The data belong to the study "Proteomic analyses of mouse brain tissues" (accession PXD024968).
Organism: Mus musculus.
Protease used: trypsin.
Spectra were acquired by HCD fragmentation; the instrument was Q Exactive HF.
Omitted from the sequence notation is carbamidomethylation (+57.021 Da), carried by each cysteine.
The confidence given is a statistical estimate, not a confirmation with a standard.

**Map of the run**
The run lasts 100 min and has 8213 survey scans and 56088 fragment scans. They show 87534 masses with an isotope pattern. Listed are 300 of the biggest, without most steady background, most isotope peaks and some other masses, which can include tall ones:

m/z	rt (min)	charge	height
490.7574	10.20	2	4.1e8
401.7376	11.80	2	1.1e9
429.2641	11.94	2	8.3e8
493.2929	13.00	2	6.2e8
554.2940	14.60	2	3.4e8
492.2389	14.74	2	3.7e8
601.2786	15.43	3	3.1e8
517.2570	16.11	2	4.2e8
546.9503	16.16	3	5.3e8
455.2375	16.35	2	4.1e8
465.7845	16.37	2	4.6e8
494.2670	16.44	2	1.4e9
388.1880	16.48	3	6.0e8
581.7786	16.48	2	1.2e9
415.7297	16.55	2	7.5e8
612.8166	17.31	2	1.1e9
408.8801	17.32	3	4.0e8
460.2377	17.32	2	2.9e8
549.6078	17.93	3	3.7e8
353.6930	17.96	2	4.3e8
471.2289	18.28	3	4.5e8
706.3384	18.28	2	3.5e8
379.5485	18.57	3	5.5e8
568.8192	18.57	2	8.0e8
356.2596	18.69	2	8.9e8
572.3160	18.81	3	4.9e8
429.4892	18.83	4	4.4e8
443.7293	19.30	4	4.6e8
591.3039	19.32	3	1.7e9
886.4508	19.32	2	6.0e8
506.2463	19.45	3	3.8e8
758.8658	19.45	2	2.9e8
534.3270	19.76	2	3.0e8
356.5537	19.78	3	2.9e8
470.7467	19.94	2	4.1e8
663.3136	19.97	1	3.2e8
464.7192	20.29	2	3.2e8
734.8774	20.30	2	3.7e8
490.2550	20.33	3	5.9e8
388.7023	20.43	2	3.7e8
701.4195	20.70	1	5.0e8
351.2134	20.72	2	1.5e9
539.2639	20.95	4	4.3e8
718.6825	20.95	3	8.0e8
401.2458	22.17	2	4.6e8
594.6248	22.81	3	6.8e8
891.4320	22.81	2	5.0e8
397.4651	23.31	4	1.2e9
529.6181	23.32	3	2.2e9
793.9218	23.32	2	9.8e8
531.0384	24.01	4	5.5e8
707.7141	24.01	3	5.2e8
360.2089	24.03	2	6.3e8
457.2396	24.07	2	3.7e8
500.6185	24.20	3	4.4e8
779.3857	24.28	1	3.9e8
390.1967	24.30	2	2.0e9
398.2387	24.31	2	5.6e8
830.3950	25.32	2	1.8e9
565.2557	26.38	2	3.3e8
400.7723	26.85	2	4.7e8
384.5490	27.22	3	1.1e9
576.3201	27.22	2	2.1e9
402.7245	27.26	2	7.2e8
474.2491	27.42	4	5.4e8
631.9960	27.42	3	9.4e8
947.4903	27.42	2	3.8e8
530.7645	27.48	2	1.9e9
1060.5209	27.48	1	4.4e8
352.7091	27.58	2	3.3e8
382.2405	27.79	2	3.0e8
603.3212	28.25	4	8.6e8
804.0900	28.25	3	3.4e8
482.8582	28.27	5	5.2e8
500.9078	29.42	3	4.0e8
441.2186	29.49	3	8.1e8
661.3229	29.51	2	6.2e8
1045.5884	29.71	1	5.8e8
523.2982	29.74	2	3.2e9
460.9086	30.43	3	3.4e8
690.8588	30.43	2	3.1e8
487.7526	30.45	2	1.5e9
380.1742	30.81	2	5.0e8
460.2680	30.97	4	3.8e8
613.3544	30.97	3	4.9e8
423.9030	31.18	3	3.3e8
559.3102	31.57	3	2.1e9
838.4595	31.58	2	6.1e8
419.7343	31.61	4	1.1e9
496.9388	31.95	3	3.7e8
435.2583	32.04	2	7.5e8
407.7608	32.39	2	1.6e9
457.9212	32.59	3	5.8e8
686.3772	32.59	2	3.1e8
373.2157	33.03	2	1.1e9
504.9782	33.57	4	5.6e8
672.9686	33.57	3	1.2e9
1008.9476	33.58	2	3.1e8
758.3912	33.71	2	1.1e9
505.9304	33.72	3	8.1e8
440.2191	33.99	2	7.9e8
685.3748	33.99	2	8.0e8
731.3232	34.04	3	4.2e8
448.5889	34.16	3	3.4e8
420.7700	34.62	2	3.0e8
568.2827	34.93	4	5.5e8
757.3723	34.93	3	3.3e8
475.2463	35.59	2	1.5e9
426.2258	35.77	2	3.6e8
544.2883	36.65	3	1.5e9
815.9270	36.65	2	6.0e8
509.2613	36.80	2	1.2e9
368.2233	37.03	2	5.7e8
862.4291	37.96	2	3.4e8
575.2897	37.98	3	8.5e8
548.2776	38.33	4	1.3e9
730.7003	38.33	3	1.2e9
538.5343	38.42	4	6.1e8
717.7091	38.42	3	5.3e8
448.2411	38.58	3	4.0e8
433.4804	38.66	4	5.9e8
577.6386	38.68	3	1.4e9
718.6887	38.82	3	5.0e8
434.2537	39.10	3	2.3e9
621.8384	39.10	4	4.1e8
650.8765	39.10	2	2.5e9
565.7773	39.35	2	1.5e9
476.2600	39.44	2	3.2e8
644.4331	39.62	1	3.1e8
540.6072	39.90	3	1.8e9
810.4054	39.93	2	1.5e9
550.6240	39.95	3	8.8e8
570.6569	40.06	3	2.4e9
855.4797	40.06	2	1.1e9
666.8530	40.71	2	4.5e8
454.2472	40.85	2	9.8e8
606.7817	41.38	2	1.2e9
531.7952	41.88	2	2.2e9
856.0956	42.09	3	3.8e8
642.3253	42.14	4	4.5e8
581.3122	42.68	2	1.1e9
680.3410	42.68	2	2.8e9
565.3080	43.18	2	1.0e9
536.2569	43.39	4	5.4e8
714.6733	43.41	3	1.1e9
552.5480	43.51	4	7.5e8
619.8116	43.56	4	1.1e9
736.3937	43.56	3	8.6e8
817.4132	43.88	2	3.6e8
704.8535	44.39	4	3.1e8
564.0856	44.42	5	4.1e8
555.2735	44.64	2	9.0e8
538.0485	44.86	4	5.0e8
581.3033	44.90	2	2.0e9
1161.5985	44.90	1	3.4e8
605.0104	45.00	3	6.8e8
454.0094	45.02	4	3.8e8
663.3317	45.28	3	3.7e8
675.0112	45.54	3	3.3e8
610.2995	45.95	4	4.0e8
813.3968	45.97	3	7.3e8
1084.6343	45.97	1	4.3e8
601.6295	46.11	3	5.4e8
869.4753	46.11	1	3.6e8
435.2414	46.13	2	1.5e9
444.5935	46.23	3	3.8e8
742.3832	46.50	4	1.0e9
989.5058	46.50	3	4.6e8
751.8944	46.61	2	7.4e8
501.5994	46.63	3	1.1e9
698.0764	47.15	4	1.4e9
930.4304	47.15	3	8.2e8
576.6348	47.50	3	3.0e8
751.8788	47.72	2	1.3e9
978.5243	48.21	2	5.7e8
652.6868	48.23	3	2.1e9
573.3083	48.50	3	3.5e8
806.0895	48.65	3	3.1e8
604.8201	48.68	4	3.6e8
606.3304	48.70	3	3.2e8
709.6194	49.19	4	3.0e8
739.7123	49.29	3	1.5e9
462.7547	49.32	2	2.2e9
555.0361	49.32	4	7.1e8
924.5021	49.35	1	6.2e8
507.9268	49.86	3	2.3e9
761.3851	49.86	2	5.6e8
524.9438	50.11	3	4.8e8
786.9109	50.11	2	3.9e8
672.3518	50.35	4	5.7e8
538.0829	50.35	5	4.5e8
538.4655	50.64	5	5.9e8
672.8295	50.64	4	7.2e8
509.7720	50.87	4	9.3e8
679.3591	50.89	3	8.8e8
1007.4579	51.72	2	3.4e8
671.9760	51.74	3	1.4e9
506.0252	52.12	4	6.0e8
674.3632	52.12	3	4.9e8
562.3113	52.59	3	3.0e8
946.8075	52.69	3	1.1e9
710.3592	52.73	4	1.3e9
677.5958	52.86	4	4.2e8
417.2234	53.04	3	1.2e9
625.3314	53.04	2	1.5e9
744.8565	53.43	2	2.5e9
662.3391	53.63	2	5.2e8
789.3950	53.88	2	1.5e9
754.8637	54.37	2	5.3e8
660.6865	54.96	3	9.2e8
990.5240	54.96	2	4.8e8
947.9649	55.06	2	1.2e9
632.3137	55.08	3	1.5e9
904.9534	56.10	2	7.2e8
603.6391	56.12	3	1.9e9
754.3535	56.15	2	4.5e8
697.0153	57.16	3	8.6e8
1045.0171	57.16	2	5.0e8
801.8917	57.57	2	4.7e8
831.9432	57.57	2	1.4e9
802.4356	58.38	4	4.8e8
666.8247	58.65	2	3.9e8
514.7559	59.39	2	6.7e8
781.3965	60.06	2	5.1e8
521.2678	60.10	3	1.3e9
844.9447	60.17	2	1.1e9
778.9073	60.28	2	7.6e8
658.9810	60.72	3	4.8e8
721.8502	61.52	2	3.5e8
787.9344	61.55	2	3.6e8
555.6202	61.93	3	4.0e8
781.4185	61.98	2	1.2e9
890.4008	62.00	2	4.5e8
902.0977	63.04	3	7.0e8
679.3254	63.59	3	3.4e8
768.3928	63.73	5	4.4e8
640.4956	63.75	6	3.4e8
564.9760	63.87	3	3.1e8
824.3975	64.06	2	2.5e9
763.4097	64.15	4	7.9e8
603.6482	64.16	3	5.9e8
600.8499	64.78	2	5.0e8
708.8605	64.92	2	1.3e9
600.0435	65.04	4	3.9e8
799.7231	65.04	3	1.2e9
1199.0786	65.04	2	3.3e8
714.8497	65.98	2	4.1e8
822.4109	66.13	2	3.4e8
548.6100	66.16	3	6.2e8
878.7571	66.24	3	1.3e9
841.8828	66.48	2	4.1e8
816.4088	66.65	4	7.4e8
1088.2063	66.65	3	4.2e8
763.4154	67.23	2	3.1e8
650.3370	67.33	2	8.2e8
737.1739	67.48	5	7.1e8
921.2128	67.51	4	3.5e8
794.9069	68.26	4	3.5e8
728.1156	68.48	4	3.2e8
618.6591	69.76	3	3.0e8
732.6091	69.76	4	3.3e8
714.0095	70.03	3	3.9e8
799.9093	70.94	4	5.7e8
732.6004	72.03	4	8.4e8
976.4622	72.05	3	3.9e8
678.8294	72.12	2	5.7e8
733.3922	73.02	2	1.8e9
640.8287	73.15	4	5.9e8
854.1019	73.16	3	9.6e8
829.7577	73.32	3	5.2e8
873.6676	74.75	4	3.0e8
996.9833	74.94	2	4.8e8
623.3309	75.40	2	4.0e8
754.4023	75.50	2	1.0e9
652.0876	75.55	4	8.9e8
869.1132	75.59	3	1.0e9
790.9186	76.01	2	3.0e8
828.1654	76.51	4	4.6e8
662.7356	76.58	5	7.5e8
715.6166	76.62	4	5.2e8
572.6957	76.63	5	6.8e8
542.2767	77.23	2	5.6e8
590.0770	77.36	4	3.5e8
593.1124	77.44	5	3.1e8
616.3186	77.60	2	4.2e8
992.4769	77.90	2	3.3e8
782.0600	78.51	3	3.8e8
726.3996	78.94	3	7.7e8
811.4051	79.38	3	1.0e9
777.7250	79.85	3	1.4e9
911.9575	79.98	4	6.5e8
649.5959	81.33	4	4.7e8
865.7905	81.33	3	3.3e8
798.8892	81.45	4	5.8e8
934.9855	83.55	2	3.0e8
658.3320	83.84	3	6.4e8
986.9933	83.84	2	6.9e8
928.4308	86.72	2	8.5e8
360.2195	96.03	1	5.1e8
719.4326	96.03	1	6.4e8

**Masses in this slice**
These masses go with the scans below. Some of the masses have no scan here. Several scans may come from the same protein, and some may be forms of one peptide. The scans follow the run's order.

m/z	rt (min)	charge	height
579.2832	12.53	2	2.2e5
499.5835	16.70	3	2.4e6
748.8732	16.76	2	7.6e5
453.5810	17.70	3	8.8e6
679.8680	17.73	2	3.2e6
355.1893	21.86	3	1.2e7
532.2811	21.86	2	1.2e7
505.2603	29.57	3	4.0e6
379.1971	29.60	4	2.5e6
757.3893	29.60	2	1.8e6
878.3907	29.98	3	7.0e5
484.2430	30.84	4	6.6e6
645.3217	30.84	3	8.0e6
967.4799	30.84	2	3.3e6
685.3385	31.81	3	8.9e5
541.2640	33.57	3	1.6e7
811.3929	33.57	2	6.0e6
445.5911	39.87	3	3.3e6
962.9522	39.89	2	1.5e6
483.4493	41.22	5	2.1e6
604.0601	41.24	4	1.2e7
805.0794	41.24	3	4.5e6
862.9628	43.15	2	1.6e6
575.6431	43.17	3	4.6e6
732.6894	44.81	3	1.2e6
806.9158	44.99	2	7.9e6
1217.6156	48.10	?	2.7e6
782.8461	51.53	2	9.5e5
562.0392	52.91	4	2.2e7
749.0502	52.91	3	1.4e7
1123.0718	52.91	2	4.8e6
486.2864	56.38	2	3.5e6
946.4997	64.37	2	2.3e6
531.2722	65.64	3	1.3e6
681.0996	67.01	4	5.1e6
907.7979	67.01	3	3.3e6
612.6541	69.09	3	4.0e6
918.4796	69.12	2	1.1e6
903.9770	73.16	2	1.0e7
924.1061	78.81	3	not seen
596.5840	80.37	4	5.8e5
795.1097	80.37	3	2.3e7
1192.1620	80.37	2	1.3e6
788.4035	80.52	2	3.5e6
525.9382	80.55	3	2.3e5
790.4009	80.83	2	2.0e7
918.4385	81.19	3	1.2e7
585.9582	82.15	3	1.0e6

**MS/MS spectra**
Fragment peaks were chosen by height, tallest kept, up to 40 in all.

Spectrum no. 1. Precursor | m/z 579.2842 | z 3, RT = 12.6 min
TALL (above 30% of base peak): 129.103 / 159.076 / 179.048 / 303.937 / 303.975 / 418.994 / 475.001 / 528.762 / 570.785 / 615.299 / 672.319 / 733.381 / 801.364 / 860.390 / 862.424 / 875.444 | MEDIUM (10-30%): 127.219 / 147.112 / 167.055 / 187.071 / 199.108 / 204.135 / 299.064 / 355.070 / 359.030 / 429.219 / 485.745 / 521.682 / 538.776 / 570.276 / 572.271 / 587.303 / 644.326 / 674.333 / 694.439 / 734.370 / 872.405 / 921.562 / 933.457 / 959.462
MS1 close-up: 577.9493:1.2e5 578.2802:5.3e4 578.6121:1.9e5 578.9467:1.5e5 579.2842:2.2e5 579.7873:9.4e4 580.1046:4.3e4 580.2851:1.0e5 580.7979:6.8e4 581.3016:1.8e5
Peak labels:
mz,ion
147.112,y1 +K
733.381,y8
862.424,y9 +E
933.457,y10 +A
429.219,b5
615.299,b6 +W
672.319,b7 +G
801.364,b8 +E
872.405,b9 +A
129.103,y1-18
587.303,a6
644.326,a7
First choice: RSAGGWGEAEGGKDGTAK with an M+2 precursor
Reliability: 90%

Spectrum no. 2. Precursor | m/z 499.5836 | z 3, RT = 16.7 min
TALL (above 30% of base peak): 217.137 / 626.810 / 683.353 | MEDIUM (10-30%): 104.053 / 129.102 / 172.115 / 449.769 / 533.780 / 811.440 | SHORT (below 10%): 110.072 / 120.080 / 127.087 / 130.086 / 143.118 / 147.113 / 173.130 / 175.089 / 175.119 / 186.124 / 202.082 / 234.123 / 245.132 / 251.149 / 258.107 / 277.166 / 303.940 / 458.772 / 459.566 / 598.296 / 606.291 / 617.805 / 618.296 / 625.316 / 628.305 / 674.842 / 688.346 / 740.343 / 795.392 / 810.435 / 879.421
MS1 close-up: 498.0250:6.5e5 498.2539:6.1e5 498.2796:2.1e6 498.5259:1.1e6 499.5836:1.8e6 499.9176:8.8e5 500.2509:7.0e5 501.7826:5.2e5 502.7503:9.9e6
Peak labels:
mz,ion
175.119,y1 +R
625.316,y6
740.343,y7 +D
533.780,y10(2+) +AVR
598.296,y11(2+) +E
626.810,y12(2+) +G
683.353,y13(2+) +L
245.132,b2 +ML
879.421,y8-17
617.805,y12-18(2+)
618.296,y12-17(2+)
674.842,y13-17(2+)
217.137,a2
258.107,internal GEA
104.053,Imm-M
110.072,Imm-H
First choice: MLGEAVRDGGQHAR
Reliability: 99%

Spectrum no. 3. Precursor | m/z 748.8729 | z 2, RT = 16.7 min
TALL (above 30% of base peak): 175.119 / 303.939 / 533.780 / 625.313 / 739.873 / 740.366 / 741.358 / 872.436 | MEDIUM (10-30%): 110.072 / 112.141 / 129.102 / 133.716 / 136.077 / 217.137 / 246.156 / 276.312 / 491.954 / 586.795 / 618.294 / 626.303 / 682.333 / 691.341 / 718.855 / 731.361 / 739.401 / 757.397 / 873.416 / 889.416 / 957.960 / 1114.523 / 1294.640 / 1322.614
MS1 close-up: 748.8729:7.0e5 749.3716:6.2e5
Same neutral mass as scan 2, at another charge and at about the same time. The peaks in common include that scan's y1, y6 and y10(2+).
Peak labels:
mz,ion
175.119,y1 +R
246.156,y2 +A
625.313,y6
533.780,y10(2+)
757.397,b7
872.436,b8 +D
1114.523,b11 +GGQ
626.303,b12(2+) +H
1322.614,b13 +A
618.294,y12-17(2+)
739.401,b7-18
217.137,a2
739.873,precursor-18(2+)
740.366,precursor-17(2+)
110.072,Imm-H
First choice: MLGEAVRDGGQHAR
Reliability: 90%

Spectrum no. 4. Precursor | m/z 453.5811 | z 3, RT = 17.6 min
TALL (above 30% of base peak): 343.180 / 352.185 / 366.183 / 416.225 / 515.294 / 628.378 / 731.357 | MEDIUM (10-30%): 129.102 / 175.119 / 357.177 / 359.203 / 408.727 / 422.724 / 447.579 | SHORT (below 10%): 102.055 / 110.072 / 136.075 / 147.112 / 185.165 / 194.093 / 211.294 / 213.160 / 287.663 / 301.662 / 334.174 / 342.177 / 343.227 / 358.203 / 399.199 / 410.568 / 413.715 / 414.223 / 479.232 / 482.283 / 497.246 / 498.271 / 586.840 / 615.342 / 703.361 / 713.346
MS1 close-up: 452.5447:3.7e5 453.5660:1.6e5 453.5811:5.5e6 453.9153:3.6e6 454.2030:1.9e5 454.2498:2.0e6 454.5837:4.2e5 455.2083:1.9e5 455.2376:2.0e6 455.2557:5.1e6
Peak labels:
mz,ion
175.119,y1 +R
359.203,y3 +PS
416.225,y4 +G
515.294,y5 +V
628.378,y6 +L
586.840,y11(2+)
615.342,y12(2+) +G
410.568,y12(3+)
497.246,b5
731.357,b7 +PH
366.183,b7(2+)
422.724,b8(2+) +L
342.177,y3-17
399.199,y4-17
498.271,y5-17
479.232,b5-18
713.346,b7-18
357.177,b7-18(2+)
413.715,b8-18(2+)
102.055,a1
703.361,a7
447.579,precursor-18(3+)
185.165,internal LV-28
213.160,internal LV
110.072,Imm-H
First choice: EGPRGPHLVGPSR
Reliability: 99%

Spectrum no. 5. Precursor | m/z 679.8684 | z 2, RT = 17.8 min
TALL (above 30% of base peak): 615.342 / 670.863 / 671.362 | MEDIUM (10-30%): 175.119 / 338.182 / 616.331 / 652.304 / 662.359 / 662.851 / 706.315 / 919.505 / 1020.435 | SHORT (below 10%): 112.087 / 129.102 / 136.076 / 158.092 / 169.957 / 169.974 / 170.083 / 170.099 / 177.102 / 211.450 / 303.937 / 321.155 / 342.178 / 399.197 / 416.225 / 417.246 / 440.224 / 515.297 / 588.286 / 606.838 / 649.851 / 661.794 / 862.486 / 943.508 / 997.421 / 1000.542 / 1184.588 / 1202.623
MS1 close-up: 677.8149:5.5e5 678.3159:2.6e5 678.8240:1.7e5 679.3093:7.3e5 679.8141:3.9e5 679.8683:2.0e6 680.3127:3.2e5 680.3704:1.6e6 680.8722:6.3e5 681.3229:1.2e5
The same neutral mass as scan 4, in a different charge state and at about the same time. Recurring here: that scan's y1, y4, y5 and y12(2+).
Peak labels:
mz,ion
175.119,y1 +R
416.225,y4 +GPS
515.297,y5 +V
862.486,y8 +PHL
919.505,y9 +G
615.342,y12(2+) +GPR
440.224,b4
943.508,b9
158.092,y1-17
342.178,y3-17
399.197,y4-17
606.838,y12-17(2+)
670.863,precursor-18(2+)
112.087,Imm-R-17
671.362,precursor-18(2+) M+1
First choice: EGPRGPHLVGPSR
Reliability: 99%
Likely interfering peptide: GFRTEDQGEYR, 2+, precursor 679.31. Ions: y2 338.182, y5 652.304, b6 706.315, y8 997.421, b9 1020.435

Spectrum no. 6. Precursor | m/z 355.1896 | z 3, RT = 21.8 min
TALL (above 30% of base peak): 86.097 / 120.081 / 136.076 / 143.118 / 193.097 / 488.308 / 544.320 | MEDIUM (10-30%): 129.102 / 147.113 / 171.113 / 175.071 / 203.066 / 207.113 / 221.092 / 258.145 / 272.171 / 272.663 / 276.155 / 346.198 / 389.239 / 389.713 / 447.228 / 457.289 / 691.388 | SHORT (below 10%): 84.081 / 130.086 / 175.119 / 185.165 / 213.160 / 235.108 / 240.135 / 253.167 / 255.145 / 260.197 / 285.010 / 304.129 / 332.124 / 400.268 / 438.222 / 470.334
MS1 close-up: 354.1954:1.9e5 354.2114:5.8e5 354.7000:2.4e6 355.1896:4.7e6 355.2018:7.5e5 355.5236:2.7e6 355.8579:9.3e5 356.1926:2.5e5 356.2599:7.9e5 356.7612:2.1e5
Peak labels:
mz,ion
175.119,y1 +R
272.171,y2 +P
400.268,y3 +K
457.289,y4 +G
544.320,y5 +S
272.663,y5(2+)
691.388,y6 +F
346.198,y6(2+)
389.713,y7(2+) +S
447.228,y8(2+) +D
171.113,b2 +GL
255.145,y2-17
438.222,y8-18(2+)
143.118,a2
258.145,a3
175.071,internal DS-28
203.066,internal DS
207.113,internal SF-28
235.108,internal SF
84.081,Imm-K-17
86.097,Imm-L/I
120.081,Imm-F
First choice: GLDSFSGKPR
Reliability: 99%

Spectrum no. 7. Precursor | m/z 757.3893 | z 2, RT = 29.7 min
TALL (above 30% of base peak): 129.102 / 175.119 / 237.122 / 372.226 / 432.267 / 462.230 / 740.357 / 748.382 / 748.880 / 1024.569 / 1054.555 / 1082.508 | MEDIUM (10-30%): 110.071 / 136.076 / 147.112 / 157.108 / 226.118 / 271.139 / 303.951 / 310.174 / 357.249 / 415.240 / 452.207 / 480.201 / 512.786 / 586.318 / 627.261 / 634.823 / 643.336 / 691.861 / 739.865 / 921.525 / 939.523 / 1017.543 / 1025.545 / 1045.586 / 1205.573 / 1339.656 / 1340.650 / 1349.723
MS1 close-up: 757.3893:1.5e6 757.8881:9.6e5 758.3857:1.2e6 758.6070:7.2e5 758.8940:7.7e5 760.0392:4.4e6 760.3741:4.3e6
Peak labels:
mz,ion
175.119,y1 +R
432.267,y3 +TR
586.318,y9(2+)
643.336,y10(2+) +N
691.861,y11(2+) +P
480.201,b4
740.357,b6 +FL
1082.508,b9 +QVD
1339.656,b11 +TR
157.108,y1-18
415.240,y3-17
1017.543,y8-17
634.823,y10-17(2+)
452.207,a4
748.382,precursor-18(2+)
748.880,precursor-17(2+)
110.071,Imm-H
1340.650,b11 M+1
First choice: MPNHFLQVDTRR
Reliability: 99%

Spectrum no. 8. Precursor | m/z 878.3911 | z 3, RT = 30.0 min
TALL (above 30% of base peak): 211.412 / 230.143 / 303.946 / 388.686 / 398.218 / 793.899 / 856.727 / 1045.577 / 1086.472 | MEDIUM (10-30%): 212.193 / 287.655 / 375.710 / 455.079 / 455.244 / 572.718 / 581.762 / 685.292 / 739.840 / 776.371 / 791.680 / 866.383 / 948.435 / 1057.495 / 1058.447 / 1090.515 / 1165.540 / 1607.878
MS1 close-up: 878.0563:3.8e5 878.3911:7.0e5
Peak labels:
mz,ion
230.143,y3(2+) +QRR
287.655,y4(2+) +D
776.371,y6 +SD
388.686,y6(2+)
581.762,y10(2+)
398.218,b3 +LFH
455.244,b4 +G
1058.447,y9-17
856.727,precursor-64(3+)
First choice: LFHGHM(+15.99)DECLTISPSDSDDQRR with an M+1 precursor
Reliability: 85%

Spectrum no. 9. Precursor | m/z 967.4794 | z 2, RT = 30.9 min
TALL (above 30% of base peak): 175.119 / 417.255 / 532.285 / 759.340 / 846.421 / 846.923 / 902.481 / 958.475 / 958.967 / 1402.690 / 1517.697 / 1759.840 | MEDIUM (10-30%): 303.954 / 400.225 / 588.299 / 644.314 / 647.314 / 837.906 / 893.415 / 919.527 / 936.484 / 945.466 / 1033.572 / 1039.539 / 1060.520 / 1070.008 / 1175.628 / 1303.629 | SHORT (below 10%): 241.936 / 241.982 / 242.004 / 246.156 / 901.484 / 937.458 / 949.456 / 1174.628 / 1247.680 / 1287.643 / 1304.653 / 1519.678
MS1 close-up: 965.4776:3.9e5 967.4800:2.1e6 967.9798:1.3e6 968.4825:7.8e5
Peak labels:
mz,ion
175.119,y1 +R
417.255,y3 +NK
532.285,y4 +D
647.314,y5 +D
902.481,y7 +VR
846.421,y14(2+)
1287.643,b11
1402.690,b12 +D
1517.697,b13 +D
759.340,b13(2+)
1759.840,b15 +NK
400.225,y3-17
1039.539,y9-17
1303.629,y11-17
837.906,y14-17(2+)
958.475,precursor-18(2+)
958.967,precursor-17(2+)
846.923,y14(2+) M+1
First choice: IEQGWTYGPVRDDNKR
Reliability: 90%

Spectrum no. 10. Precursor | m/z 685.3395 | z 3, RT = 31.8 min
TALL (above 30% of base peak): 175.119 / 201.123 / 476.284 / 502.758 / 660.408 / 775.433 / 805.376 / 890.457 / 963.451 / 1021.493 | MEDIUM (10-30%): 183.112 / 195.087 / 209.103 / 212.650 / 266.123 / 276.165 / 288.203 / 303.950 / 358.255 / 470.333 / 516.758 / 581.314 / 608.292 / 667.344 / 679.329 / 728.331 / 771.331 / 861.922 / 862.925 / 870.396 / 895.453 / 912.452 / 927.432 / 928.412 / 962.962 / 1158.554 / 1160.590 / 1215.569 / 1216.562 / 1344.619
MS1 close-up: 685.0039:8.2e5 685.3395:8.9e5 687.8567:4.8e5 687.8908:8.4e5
Peak labels:
mz,ion
175.119,y1 +R
276.165,y2 +T
476.284,y4 +SL
660.408,y6 +AL
775.433,y7 +D
890.457,y8 +D
1021.493,y9 +M
1158.554,y10 +H
1215.569,y11 +G
608.292,y11(2+)
1344.619,y12 +E
805.376,y14(2+) +HQ
861.922,y15(2+) +L
927.432,y16(2+) +M
962.962,y17(2+) +A
581.314,b5
895.453,b8 +QEG
516.758,b9(2+) +H
728.331,y13-17(2+)
183.112,b2-17
679.329,precursor-17(3+)
195.087,internal GH
201.123,internal LS
266.123,internal HQ
1216.562,y11 M+1
First choice: KAMLHQEGHMDDALSLTR with an M+1 precursor
Reliability: 99%

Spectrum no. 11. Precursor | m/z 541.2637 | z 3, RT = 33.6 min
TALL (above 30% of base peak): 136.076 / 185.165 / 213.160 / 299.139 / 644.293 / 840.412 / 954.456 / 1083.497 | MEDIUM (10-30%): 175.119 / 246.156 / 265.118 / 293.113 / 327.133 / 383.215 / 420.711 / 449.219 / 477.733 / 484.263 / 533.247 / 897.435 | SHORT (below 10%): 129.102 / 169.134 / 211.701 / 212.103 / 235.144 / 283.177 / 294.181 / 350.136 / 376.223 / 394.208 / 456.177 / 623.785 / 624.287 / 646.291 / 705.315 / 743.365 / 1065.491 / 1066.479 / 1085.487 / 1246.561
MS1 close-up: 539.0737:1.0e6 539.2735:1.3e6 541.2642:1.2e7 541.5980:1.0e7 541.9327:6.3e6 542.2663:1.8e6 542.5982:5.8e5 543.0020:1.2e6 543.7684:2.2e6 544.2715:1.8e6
Peak labels:
mz,ion
175.119,y1 +R
246.156,y2 +A
383.215,y3 +H
484.263,y4 +T
644.293,y5 +C
743.365,y6 +V
840.412,y7 +P
420.711,y7(2+)
897.435,y8 +G
449.219,y8(2+)
954.456,y9 +G
477.733,y9(2+)
1083.497,y10 +E
1246.561,y11 +Y
623.785,y11(2+)
705.315,y12(2+) +Y
213.160,b2 +LV
376.223,b3 +Y
1065.491,y10-18
1066.479,y10-17
533.247,y10-18(2+)
185.165,a2
212.103,internal GGP
265.118,internal YE-28
293.113,internal YE
299.139,internal YY-28
327.133,internal YY
350.136,internal YEG
456.177,internal YYE
136.076,Imm-Y
624.287,y11(2+) M+1
First choice: LVYYEGGPVCTHAR
Reliability: 99%

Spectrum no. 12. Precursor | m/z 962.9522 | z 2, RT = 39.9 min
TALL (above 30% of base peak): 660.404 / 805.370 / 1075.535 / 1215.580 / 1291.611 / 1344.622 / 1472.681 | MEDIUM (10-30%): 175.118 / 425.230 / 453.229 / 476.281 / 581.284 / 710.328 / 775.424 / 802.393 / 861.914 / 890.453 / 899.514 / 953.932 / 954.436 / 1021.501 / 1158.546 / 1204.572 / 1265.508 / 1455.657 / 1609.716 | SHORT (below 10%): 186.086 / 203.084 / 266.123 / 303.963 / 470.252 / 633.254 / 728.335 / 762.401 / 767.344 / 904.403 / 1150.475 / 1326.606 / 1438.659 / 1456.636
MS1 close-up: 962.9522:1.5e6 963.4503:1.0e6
Peak labels:
mz,ion
175.118,y1 +R
476.281,y4 +SLT
660.404,y6 +AL
775.424,y7 +D
890.453,y8 +D
1021.501,y9 +M
1158.546,y10 +H
1215.580,y11 +G
1344.622,y12 +E
1472.681,y13 +Q
1609.716,y14 +H
805.370,y14(2+)
861.914,y15(2+) +L
203.084,b2 +AM
453.229,b4 +LH
581.284,b5 +Q
710.328,b6 +E
767.344,b7 +G
904.403,b8 +H
1150.475,b10 +MD
1265.508,b11 +D
633.254,b11(2+)
1326.606,y12-18
1455.657,y13-17
728.335,y13-17(2+)
425.230,a4
953.932,precursor-18(2+)
954.436,precursor-17(2+)
266.123,internal HQ
First choice: AMLHQEGHMDDALSLTR
Reliability: 99%

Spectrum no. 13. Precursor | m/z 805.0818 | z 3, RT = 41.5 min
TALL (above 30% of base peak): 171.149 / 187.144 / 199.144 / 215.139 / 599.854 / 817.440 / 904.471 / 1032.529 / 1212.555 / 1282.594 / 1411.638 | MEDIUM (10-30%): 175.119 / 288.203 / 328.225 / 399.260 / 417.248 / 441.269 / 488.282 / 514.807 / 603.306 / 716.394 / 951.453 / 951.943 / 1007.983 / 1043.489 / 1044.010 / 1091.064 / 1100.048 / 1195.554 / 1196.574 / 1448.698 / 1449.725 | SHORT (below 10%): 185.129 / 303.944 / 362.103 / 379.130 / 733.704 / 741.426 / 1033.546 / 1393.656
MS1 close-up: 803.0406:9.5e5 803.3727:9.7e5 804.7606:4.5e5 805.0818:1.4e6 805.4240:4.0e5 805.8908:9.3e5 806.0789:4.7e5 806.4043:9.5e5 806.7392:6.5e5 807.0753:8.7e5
Peak labels:
mz,ion
817.440,y7
1448.698,y13
951.453,y17(2+)
1007.983,y18(2+) +L
1043.489,y19(2+) +A
1100.048,y20(2+) +L
733.704,y20(3+)
215.139,b2 +TL
328.225,b3 +L
399.260,b4 +A
1091.064,y20-18(2+)
187.144,a2
First choice: TLLALGCHVGMADEKAEDNLKK
Reliability: 90%

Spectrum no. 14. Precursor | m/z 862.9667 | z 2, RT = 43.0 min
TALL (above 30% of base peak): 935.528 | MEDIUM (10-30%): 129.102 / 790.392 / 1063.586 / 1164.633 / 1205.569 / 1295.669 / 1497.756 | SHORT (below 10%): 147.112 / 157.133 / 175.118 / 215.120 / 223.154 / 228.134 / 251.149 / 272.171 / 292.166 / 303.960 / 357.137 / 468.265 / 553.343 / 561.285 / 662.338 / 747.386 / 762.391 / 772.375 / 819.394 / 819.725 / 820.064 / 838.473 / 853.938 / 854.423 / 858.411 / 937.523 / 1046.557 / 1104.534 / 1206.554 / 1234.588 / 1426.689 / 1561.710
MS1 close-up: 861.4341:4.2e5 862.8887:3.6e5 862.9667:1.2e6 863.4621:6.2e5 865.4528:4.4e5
Peak labels:
mz,ion
175.118,y1 +R
272.171,y2 +P
553.343,y5 +PAL
838.473,y8 +PST
935.528,y9 +P
468.265,y9(2+)
1063.586,y10 +Q
1164.633,y11 +T
1295.669,y12 +M
1497.756,y14 +AM
561.285,b5
662.338,b6 +T
790.392,b7 +Q
1046.557,y10-17
772.375,b7-18
First choice: KVAMMTQPPSTPALPR
Reliability: 99%

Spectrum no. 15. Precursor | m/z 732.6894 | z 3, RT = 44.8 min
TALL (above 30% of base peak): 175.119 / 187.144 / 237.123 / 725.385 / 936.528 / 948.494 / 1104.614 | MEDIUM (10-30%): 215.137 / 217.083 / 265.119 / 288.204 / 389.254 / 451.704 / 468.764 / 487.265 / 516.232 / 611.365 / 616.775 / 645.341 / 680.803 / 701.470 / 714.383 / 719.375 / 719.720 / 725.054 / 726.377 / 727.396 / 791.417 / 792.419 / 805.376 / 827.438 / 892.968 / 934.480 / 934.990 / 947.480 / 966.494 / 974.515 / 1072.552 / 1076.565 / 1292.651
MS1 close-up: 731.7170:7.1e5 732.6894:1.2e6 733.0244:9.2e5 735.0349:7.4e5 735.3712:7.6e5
Peak labels:
mz,ion
175.119,y1 +R
611.365,y5
726.377,y6 +D
936.528,y8 +PL
468.764,y8(2+)
1104.614,y10 +PA
827.438,y15(2+)
892.968,y16(2+) +M
966.494,y17(2+) +M(+15.99)
265.119,b2 +TY
934.480,y17-64(2+)
237.123,a2
First choice: TYM(+15.99)MSNGYKPAPLDLSHVR
Reliability: 70%
Alternative assignments: TYMM(+15.99)SNGYKPAPLDLSHVR, 20%

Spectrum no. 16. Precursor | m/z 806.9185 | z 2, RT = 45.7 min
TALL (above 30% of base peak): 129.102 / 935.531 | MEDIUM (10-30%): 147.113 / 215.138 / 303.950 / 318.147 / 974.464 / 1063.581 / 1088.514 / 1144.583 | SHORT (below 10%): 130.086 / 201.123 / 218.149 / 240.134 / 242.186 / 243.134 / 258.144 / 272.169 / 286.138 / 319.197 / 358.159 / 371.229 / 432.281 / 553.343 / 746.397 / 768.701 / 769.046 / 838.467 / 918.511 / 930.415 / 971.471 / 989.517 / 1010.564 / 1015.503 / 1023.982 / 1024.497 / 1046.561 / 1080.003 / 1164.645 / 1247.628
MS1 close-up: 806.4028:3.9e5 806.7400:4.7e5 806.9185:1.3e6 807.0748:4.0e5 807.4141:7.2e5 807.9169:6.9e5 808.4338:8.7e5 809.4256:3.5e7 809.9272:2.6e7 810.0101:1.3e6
Compared with scan 14, this peptide measures about 112.10 Da lighter. The peaks in common include scan 14's y2, y5, y8, y9, y10 and y11.
Peak labels:
mz,ion
272.169,y2 +PR
553.343,y5 +PAL
838.467,y8 +PST
935.531,y9 +P
1063.581,y10 +Q
1164.645,y11 +T
318.147,b3 +VAM(+15.99)
918.511,y9-17
1046.561,y10-17
286.138,internal PST
First choice: VAM(+15.99)MTQPPSTPALPR
Reliability: 80%
Alternative assignments: VAMM(+15.99)TQPPSTPALPR, 5%
Likely interfering peptide: IKEVTERAEDEEEINAELTAK, 3+, precursor 806.41. Ions: y1 147.113, y2 218.149, b2 242.186, y3 319.197, b3 371.229, y4 432.281, y7 746.397

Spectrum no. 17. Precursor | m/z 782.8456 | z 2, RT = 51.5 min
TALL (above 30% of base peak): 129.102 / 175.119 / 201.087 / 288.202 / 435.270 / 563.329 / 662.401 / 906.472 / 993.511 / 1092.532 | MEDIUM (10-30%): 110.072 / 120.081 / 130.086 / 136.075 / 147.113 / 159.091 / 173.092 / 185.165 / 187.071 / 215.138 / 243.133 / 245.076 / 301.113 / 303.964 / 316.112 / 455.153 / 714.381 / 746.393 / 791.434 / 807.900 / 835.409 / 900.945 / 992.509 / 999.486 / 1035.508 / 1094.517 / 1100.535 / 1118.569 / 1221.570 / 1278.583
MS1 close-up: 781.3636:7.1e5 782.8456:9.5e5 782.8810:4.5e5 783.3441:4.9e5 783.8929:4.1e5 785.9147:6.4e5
Peak labels:
mz,ion
175.119,y1 +R
288.202,y2 +L
435.270,y3 +F
563.329,y4 +Q
662.401,y5 +V
791.434,y6 +E
906.472,y7 +D
1035.508,y8 +E
1092.532,y9 +G
1221.570,y10 +E
1278.583,y11 +G
455.153,b6-18
187.071,internal GE
245.076,internal ED
301.113,internal GGGE
316.112,internal EGE
120.081,Imm-F
First choice: GDGGGEGEDEVQFLR
Reliability: 99%

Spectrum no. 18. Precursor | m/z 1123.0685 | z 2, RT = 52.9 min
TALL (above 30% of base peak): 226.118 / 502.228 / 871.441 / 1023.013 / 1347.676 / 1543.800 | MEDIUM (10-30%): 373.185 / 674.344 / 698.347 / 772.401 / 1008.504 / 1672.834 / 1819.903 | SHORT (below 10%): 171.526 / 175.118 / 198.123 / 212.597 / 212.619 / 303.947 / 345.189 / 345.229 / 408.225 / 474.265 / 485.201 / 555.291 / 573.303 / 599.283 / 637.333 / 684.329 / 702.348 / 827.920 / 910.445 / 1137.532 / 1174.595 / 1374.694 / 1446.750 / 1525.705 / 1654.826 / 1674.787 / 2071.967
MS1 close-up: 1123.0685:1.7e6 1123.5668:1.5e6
Peak labels:
mz,ion
175.118,y1 +R
345.229,y3 +VA
474.265,y4 +E
637.333,y5 +Y
871.441,y7 +PH
1008.504,y8 +H
1137.532,y9 +E
1347.676,y11 +PL
674.344,y11(2+)
1446.750,y12 +V
1543.800,y13 +P
772.401,y13(2+)
1672.834,y14 +E
1819.903,y15 +F
910.445,y15(2+)
1023.013,y17(2+) +PQ
573.303,b5
702.348,b6 +E
1374.694,b12
1654.826,y14-18
827.920,y14-18(2+)
408.225,b4-18
555.291,b5-18
684.329,b6-18
198.123,internal PQ-28
226.118,internal PQ
373.185,internal PQF
502.228,internal PQFE
599.283,internal PQFEP
698.347,internal PQFEPV
First choice: SLPQFEPVPLEHPHYEVAR
Reliability: 99%

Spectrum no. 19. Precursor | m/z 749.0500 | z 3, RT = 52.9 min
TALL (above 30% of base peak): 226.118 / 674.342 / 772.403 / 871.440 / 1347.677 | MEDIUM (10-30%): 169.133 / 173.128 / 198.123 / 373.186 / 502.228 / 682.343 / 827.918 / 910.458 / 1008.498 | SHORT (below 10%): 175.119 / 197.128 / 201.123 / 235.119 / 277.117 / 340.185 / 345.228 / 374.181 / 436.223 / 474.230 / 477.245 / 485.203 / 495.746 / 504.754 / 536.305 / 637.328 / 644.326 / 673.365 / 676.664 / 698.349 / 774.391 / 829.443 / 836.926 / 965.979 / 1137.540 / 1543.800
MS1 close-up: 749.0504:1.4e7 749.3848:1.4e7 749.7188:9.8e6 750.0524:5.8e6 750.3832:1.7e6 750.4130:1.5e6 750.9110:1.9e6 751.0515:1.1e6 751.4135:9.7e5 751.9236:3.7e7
The same neutral mass as scan 18, at another charge and at about the same time. The peaks in common include scan 18's y7, y8, y9, y11, y11(2+), y13, y13(2+) and y15(2+).
Peak labels:
mz,ion
175.119,y1 +R
345.228,y3 +VA
637.328,y5 +YE
774.391,y6 +H
871.440,y7 +P
436.223,y7(2+)
1008.498,y8 +H
504.754,y8(2+)
1137.540,y9 +E
1347.677,y11 +PL
674.342,y11(2+)
1543.800,y13 +PV
772.403,y13(2+)
836.926,y14(2+) +E
910.458,y15(2+) +F
682.343,y17(3+) +PQ
201.123,b2 +SL
495.746,y8-18(2+)
827.918,y14-18(2+)
965.979,y16-17(2+)
173.128,a2
169.133,internal PV-28
197.128,internal PV
198.123,internal PQ-28
226.118,internal PQ
235.119,internal HP
277.117,internal FE
340.185,internal PLE
373.186,internal PQF
477.245,internal PLEH
502.228,internal PQFE
536.305,internal PVPLE
673.365,internal PVPLEH
698.349,internal PQFEPV
First choice: SLPQFEPVPLEHPHYEVAR
Reliability: 99%

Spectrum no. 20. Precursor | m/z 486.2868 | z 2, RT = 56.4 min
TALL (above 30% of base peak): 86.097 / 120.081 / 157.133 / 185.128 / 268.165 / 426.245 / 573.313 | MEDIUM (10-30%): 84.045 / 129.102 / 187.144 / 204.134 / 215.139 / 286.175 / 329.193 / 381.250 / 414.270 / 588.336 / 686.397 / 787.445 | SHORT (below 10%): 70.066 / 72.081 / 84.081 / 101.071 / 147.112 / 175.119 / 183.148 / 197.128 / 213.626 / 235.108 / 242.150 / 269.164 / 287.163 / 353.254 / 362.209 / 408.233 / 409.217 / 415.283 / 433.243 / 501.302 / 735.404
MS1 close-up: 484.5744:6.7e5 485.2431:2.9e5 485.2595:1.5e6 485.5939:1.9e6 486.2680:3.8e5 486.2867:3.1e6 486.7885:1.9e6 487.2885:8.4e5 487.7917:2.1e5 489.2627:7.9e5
Peak labels:
mz,ion
175.119,y1 +R
329.193,y3 +PG
426.245,y4 +P
213.626,y4(2+)
573.313,y5 +F
287.163,y5(2+)
686.397,y6 +L
787.445,y7 +T
185.128,b2 +AI
286.175,b3 +T
408.233,y4-18
409.217,y4-17
268.165,b3-18
381.250,b4-18
157.133,a2
187.144,internal IT-28
197.128,internal IT-18
215.139,internal IT
362.209,internal TLF
70.066,Imm-P
86.097,Imm-L/I
120.081,Imm-F
First choice: AITLFPPGR
Reliability: 99%
Likely interfering peptide: SKDFQLFSSPLGK, 3+, precursor 485.26. Ions: y1 147.112, y2 204.134, y4 414.270, y5 501.302, y6 588.336, y7 735.404

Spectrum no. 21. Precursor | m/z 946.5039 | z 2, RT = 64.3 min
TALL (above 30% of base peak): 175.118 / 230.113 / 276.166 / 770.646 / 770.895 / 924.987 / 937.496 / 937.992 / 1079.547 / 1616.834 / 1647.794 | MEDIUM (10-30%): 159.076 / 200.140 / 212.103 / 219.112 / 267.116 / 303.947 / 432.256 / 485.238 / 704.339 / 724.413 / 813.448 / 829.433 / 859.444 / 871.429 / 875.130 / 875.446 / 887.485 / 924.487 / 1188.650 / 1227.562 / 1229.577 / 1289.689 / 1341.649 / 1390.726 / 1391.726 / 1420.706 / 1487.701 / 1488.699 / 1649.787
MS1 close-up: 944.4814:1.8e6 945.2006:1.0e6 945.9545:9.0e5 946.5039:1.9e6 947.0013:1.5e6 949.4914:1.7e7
Peak labels:
mz,ion
175.118,y1 +R
276.166,y2 +T
813.448,y7
1188.650,y10 +YIV
704.339,b6
1079.547,b9 +YIV
1289.689,b11 +PL
1390.726,b12 +T
1616.834,b14 +PE
859.444,b15(2+) +T
485.238,y4-17
937.496,precursor-18(2+)
937.992,precursor-17(2+)
1391.726,b12 M+1
First choice: RSMLSEYIVPLTPETR
Reliability: 90%

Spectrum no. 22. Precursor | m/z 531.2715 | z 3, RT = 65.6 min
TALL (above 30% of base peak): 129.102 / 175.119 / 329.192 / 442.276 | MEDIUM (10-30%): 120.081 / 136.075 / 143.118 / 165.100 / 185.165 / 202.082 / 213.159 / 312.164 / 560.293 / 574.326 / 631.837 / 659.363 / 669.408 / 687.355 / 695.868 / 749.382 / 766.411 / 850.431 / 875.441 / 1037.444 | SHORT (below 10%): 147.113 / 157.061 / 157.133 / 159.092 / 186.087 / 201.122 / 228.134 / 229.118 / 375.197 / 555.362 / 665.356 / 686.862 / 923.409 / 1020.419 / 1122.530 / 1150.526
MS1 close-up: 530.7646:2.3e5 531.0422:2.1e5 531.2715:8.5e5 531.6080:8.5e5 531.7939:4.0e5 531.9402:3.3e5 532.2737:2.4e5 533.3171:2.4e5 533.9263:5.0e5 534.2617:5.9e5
Peak labels:
mz,ion
175.119,y1 +R
329.192,y3 +PG
165.100,y3(2+)
442.276,y4 +L
555.362,y5 +L
669.408,y6 +N
631.837,y11(2+)
695.868,y12(2+) +Q
202.082,b2 +SN
923.409,b8
1037.444,b9 +N
1150.526,b10 +L
312.164,y3-17
686.862,y12-18(2+)
687.355,y12-17(2+)
1020.419,b9-17
228.134,internal NL
First choice: SNQDLITENLLPGR with a sodium ion in place of a proton (+21.982 Da); the site is not settled
Reliability: 90%

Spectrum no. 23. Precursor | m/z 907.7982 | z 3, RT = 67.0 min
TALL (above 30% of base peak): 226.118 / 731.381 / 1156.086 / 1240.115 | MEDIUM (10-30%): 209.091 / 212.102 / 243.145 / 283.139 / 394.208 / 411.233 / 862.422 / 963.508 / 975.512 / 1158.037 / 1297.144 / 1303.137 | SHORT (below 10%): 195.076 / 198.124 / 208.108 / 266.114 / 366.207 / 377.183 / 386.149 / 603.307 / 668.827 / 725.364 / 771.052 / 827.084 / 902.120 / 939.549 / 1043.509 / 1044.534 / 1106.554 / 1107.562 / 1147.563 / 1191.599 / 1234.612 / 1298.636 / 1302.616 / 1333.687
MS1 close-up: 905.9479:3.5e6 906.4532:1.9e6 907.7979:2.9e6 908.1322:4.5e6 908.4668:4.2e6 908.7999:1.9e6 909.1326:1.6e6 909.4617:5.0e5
Peak labels:
mz,ion
731.381,y6
862.422,y7 +M
975.512,y8 +L
1106.554,y9 +M
1234.612,y10 +Q
1333.687,y11 +V
963.508,y16(2+)
1043.509,y17(2+) +C
1107.562,y18(2+) +Q
1156.086,y19(2+) +P
1191.599,y20(2+) +A
1240.115,y21(2+) +P
827.084,y21(3+)
1297.144,y22(2+) +N
243.145,b2 +KN
411.233,b4 +PA
1044.534,b18(2+)
1147.563,y19-17(2+)
226.118,b2-17
394.208,b4-17
902.120,precursor-17(3+)
212.102,internal NP
283.139,internal NPA
386.149,internal PQC
First choice: KNPAPQCPPRLEVQMLMPVSWSR
Reliability: 99%

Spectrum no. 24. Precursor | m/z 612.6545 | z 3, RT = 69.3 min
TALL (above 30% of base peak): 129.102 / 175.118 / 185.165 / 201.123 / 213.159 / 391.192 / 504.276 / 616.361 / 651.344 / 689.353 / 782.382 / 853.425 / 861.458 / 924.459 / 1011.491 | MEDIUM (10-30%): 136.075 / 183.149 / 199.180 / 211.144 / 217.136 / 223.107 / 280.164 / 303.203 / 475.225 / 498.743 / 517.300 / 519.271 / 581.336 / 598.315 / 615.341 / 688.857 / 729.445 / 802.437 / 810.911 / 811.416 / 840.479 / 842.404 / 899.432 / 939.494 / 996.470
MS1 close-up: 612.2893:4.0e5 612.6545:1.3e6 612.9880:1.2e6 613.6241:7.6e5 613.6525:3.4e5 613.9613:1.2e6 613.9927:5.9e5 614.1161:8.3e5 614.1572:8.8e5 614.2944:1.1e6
Peak labels:
mz,ion
175.118,y1 +R
391.192,y3 +SE
504.276,y4 +L
651.344,y5 +F
782.382,y6 +M
853.425,y7 +A
924.459,y8 +A
1011.491,y9 +S
519.271,b10-17(2+)
First choice: QKNIMPLSAAMFLSER
Reliability: 99%

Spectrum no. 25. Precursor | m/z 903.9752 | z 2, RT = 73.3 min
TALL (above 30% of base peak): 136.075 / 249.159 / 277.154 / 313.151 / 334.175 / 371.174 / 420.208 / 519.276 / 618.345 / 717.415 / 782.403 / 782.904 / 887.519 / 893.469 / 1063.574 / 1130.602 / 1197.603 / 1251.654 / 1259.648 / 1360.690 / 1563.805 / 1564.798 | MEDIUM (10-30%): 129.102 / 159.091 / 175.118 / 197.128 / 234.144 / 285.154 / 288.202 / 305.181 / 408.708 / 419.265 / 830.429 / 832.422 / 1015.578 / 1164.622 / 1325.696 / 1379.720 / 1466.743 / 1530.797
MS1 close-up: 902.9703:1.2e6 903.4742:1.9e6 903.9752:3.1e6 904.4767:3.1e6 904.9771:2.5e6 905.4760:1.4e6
Peak labels:
mz,ion
234.144,y2 +SK
305.181,y3 +A
420.208,y4 +D
519.276,y5 +V
618.345,y6 +V
717.415,y7 +V
887.519,y9 +GL
1015.578,y10 +Q
1130.602,y11 +D
1259.648,y12 +E
1360.690,y13 +T
1530.797,y15 +GL
277.154,b2 +YL
334.175,b3 +G
129.102,y1-18
249.159,a2
136.075,Imm-Y
First choice: YLGLTEDQGLVVVDASK
Reliability: 99%
Likely interfering peptide: AAVPSGASTGIYEALELR, 2+, precursor 902.97. Ions: y1 175.118, y2 288.202, y7 893.469, y9 1063.574, y10 1164.622, y11 1251.654, y13 1379.720, y14 1466.743, y15 1563.805

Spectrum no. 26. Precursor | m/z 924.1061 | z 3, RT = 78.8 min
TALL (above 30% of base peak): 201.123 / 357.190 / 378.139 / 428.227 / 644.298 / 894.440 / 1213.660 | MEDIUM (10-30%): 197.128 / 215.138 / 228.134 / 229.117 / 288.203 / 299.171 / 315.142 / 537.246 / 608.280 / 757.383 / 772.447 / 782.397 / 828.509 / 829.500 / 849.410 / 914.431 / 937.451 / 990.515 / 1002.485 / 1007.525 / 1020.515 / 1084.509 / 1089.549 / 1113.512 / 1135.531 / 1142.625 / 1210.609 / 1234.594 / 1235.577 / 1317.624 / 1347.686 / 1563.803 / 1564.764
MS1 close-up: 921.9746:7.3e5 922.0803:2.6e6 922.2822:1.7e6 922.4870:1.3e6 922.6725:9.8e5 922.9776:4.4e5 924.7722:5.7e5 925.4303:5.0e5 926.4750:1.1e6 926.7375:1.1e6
Peak labels:
mz,ion
644.298,y5
757.383,y6 +I
894.440,y7 +H
1007.525,y8 +L
849.410,y14(2+)
357.190,b3 +LGW
428.227,b4 +A
299.171,internal AVQ
315.142,internal GWA
First choice: LGWAVQCQEPLMM(+15.99)MALHIPEENR with an M+1 precursor
Reliability: 35%
Alternative assignments: LGWAVQCQEPLMMM(+15.99)ALHIPEENR with an M+1 precursor, 30%; LGWAVQCQEPLM(+15.99)MMALHIPEENR with an M+1 precursor, 20%

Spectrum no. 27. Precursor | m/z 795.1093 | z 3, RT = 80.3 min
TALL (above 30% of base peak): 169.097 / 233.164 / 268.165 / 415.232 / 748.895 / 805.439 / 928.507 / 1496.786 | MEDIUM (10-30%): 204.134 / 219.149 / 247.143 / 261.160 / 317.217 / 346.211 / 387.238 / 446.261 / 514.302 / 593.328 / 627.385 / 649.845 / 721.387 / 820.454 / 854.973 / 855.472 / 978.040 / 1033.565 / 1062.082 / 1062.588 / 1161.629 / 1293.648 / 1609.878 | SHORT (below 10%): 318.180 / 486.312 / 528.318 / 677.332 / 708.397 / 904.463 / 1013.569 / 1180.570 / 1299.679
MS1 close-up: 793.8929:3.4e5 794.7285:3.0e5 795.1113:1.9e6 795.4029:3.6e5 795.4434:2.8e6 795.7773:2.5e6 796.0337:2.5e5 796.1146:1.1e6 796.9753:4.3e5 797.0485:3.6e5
Peak labels:
mz,ion
204.134,y2 +GK
317.217,y3 +L
446.261,y4 +E
593.328,y5 +F
721.387,y6 +Q
820.454,y7 +V
1033.565,y9 +NV
1161.629,y10 +Q
649.845,y11(2+) +H
1496.786,y13 +PT
748.895,y13(2+)
1609.878,y14 +L
805.439,y14(2+)
854.973,y15(2+) +V
928.507,y16(2+) +F
978.040,y17(2+) +V
1013.569,y18(2+) +A
1062.082,y19(2+) +P
708.397,y19(3+)
261.160,b2 +LF
528.318,b5 +PAV
233.164,a2
169.097,internal PA
219.149,internal VF-28
247.143,internal VF
268.165,internal PAV
318.180,internal AVF
346.211,internal VFV
415.232,internal FPAV
514.302,internal PAVFV
627.385,internal PAVFVL
677.332,internal PTHQNV
855.472,y15(2+) M+1
1062.588,y19(2+) M+1
First choice: LFPAVFVLPTHQNVVQFELGK
Reliability: 99%

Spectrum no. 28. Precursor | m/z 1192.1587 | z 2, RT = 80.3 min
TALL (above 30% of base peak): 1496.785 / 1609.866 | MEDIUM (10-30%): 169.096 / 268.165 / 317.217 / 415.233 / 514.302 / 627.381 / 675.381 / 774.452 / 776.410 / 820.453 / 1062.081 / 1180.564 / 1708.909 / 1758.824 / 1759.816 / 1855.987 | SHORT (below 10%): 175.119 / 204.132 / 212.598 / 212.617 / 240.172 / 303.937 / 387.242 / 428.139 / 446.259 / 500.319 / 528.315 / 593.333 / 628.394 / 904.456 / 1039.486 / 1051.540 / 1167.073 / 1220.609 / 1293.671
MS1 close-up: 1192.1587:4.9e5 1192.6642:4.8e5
Same neutral mass as scan 27, at another charge and at about the same time. Shared peaks include that scan's y2, y3, y4, y5, y7, y13, y14 and y19(2+).
Peak labels:
mz,ion
204.132,y2 +GK
317.217,y3 +L
446.259,y4 +E
593.333,y5 +F
820.453,y7 +VQ
1496.785,y13
1609.866,y14 +L
1855.987,y16 +FV
1062.081,y19(2+) +PAV
528.315,b5
675.381,b6 +F
774.452,b7 +V
500.319,a5
169.096,internal PA
268.165,internal PAV
415.233,internal FPAV
514.302,internal PAVFV
627.381,internal PAVFVL
First choice: LFPAVFVLPTHQNVVQFELGK
Reliability: 99%

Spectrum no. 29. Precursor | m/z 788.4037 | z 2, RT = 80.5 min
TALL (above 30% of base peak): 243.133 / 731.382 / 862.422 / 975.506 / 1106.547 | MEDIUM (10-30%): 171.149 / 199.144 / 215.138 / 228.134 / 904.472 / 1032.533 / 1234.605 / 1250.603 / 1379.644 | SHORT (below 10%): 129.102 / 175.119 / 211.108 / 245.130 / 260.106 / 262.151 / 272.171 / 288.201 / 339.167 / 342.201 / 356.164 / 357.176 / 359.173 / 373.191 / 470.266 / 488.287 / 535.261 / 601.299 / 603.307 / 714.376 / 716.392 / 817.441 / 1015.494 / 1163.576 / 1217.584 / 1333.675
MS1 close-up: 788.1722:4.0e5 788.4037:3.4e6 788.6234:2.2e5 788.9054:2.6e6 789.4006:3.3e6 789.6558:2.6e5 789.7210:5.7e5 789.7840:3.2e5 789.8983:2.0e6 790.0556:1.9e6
Compared with scan 23, the neutral mass is about 1145.58 Da lighter. The peaks in common include scan 23's y6, y7, y8, y9, y10 and y11.
Peak labels:
mz,ion
175.119,y1 +R
262.151,y2 +S
535.261,y4 +SW
731.382,y6 +PV
862.422,y7 +M
975.506,y8 +L
1106.547,y9 +M
1234.605,y10 +Q
1333.675,y11 +V
243.133,b2 +LE
342.201,b3 +V
601.299,b5 +QM
1217.584,y10-17
215.138,a2
228.134,internal VQ
245.130,internal ML
260.106,internal QM
339.167,internal EVQ-18
357.176,internal EVQ
359.173,internal VQM
373.191,internal QML
First choice: LEVQMLMPVSWSR
Reliability: 99%
Likely interfering peptide: VVESMQSTLDAEIR, 2+, precursor 789.39. Ions: b2 199.144, y2 288.201, y5 603.307, y6 716.392, y7 817.441, y8 904.472, y9 1032.533, y10 1163.576, y11 1250.603, y12 1379.644

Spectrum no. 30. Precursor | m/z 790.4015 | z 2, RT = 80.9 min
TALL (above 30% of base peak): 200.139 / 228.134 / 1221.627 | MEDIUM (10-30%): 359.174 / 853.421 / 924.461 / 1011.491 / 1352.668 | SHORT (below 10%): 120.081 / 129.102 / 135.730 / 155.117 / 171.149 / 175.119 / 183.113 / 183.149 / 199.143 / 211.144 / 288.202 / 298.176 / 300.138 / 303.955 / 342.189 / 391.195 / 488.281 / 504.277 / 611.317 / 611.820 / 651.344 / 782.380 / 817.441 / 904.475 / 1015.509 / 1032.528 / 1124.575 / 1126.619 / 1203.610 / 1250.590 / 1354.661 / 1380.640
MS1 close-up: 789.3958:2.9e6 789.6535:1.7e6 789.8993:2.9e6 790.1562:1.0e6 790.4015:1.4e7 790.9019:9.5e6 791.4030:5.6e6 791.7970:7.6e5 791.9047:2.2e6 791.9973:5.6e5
Compared with scan 24, the neutral mass is about 256.15 Da lighter. The peaks in common include scan 24's y1, y3, y4, y5, y6, y7, y8 and y9.
Peak labels:
mz,ion
175.119,y1 +R
391.195,y3 +SE
504.277,y4 +L
651.344,y5 +F
782.380,y6 +M
853.421,y7 +A
924.461,y8 +A
1011.491,y9 +S
1124.575,y10 +L
1221.627,y11 +P
611.317,y11(2+)
1352.668,y12 +M
228.134,b2 +NI
359.174,b3 +M
1203.610,y11-18
200.139,a2
183.149,internal PL-28
211.144,internal PL
298.176,internal PLS
120.081,Imm-F
611.820,y11(2+) M+1
First choice: NIMPLSAAMFLSER
Reliability: 99%
Likely interfering peptide: VVESMQSTLDAEIR, 2+, precursor 789.39. Ions: b2 199.143, y2 288.202, y4 488.281, y7 817.441, y8 904.475, y9 1032.528

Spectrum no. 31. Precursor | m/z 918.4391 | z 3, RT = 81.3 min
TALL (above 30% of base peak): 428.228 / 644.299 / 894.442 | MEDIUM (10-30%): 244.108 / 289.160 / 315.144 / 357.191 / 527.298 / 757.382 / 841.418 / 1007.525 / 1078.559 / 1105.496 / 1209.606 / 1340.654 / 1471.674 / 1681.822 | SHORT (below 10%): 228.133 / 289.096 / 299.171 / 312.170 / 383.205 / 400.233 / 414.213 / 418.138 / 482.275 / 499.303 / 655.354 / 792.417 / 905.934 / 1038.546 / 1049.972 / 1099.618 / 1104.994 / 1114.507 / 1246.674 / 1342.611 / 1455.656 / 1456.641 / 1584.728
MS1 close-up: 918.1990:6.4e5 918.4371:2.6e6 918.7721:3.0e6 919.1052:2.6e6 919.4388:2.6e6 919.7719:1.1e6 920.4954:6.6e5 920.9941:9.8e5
Peak labels:
mz,ion
289.160,y2 +NR
644.299,y5 +PEE
757.382,y6 +I
894.442,y7 +H
1007.525,y8 +L
1078.559,y9 +A
1209.606,y10 +M
1340.654,y11 +M
1471.674,y12 +M
1681.822,y14 +PL
841.418,y14(2+)
905.934,y15(2+) +E
1049.972,y17(2+) +CQ
357.191,b3 +LGW
428.228,b4 +A
527.298,b5 +V
655.354,b6 +Q
1104.994,y18-18(2+)
1105.496,y18-17(2+)
400.233,a4
499.303,a5
228.133,internal VQ
244.108,internal GW
289.096,internal QC
299.171,internal AVQ
315.144,internal GWA
414.213,internal GWAV
418.138,internal CQE
First choice: LGWAVQCQEPLMMMALHIPEENR
Reliability: 99%

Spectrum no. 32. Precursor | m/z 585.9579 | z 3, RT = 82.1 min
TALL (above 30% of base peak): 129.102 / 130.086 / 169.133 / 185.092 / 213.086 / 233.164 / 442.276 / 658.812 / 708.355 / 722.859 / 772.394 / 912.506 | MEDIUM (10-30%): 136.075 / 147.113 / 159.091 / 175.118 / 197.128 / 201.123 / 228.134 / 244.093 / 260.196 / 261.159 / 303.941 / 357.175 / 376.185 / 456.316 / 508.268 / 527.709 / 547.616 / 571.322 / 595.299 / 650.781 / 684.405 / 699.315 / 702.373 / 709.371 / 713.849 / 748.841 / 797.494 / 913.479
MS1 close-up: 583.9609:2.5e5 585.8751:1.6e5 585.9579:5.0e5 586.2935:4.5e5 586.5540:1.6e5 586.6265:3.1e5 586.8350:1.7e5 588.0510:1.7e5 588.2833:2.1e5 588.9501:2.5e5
Peak labels:
mz,ion
147.113,y1 +K
260.196,y2 +L
456.316,y4 +PV
722.859,y13(2+)
772.394,y14(2+) +V
547.616,y15(3+) +P
213.086,b2 +DP
129.102,y1-18
130.086,y1-17
713.849,y13-18(2+)
185.092,a2
First choice: DPVGGSVEFQFVPVLK, carrying a calcium ion in place of two protons (+37.947 Da) at an undetermined site
Reliability: 40%

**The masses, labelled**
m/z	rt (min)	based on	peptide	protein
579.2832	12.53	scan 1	RSAGGWGEAEGGKDGTAK with an M+2 precursor	Ryr1
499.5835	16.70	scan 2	MLGEAVRDGGQHAR	Ryr1
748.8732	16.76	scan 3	MLGEAVRDGGQHAR	Ryr1
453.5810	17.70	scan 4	EGPRGPHLVGPSR	Ryr1
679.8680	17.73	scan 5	EGPRGPHLVGPSR	Ryr1
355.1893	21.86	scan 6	GLDSFSGKPR	Ryr1
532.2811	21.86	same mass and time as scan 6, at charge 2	GLDSFSGKPR	Ryr1
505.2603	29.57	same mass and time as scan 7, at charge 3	MPNHFLQVDTRR	Ryr1
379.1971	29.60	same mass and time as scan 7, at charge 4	MPNHFLQVDTRR	Ryr1
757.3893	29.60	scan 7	MPNHFLQVDTRR	Ryr1
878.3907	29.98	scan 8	LFHGHM(+15.99)DECLTISPSDSDDQRR with an M+1 precursor	Ryr1
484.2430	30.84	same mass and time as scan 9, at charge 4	IEQGWTYGPVRDDNKR	Ryr1
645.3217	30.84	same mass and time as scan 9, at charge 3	IEQGWTYGPVRDDNKR	Ryr1
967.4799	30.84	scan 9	IEQGWTYGPVRDDNKR	Ryr1
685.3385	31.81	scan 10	KAMLHQEGHMDDALSLTR with an M+1 precursor	Ryr1
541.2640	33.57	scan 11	LVYYEGGPVCTHAR	Ryr1
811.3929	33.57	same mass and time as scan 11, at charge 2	LVYYEGGPVCTHAR	Ryr1
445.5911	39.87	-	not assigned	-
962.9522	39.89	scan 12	AMLHQEGHMDDALSLTR	Ryr1
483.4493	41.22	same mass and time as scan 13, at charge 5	TLLALGCHVGMADEKAEDNLKK	Ryr1
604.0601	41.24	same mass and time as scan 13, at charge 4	TLLALGCHVGMADEKAEDNLKK	Ryr1
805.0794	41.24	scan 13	TLLALGCHVGMADEKAEDNLKK	Ryr1
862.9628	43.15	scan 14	KVAMMTQPPSTPALPR	Ryr1
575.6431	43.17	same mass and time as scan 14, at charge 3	KVAMMTQPPSTPALPR	Ryr1
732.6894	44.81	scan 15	TYM(+15.99)MSNGYKPAPLDLSHVR (site uncertain)	Ryr1
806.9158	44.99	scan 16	VAM(+15.99)MTQPPSTPALPR (site uncertain)	Ryr1
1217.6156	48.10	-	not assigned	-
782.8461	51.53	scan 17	GDGGGEGEDEVQFLR	Ryr1
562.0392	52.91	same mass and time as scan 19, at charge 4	SLPQFEPVPLEHPHYEVAR	Ryr1
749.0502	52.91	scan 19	SLPQFEPVPLEHPHYEVAR	Ryr1
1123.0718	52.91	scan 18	SLPQFEPVPLEHPHYEVAR	Ryr1
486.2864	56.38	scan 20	AITLFPPGR	Ryr1
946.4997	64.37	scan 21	RSMLSEYIVPLTPETR	Ryr1
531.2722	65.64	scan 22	SNQDLITENLLPGR + a sodium ion in place of a proton (+21.982 Da) (site open)	Ryr1
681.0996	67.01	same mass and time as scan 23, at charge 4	KNPAPQCPPRLEVQMLMPVSWSR	Ryr1
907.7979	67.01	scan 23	KNPAPQCPPRLEVQMLMPVSWSR	Ryr1
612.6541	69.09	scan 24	QKNIMPLSAAMFLSER	Ryr1
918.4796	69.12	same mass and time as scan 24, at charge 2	QKNIMPLSAAMFLSER	Ryr1
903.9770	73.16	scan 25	YLGLTEDQGLVVVDASK	Ryr1
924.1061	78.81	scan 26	LGWAVQCQEPLMM(+15.99)MALHIPEENR with an M+1 precursor (site uncertain)	Ryr1
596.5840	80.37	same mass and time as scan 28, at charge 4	LFPAVFVLPTHQNVVQFELGK	Ryr1
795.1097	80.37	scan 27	LFPAVFVLPTHQNVVQFELGK	Ryr1
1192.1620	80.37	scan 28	LFPAVFVLPTHQNVVQFELGK	Ryr1
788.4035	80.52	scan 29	LEVQMLMPVSWSR	Ryr1
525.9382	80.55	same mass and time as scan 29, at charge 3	LEVQMLMPVSWSR	Ryr1
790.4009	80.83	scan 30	NIMPLSAAMFLSER	Ryr1
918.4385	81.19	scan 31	LGWAVQCQEPLMMMALHIPEENR	Ryr1
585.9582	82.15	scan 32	DPVGGSVEFQFVPVLK with a calcium ion in place of two protons (+37.947 Da) (unlocalised) (only a guess)	Ryr1 (or a close relative), if the peptide is right

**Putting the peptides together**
- Scans 1, 2, 3, 4, 5, 6, 7, 8, 9, 10, 11, 12, 13, 14, 15, 16, 17, 18, 19, 20, 21, 22, 23, 24, 25, 26, 27, 28, 29, 30 and 31: 26 peptides of Ryanodine receptor 1 (Ryr1, E9PZQ0). These scans cover residues 2-16, 223-258, 291-307, 376-393, 418-427, 617-630, 833-845, 888-903, 932-953, 959-977, 1242-1260, 1338-1355, 1396-1411, 1549-1620, 1625-1647, 1729-1753 and 1816-1829 of its 5035 residues. Scan 32 may belong here too.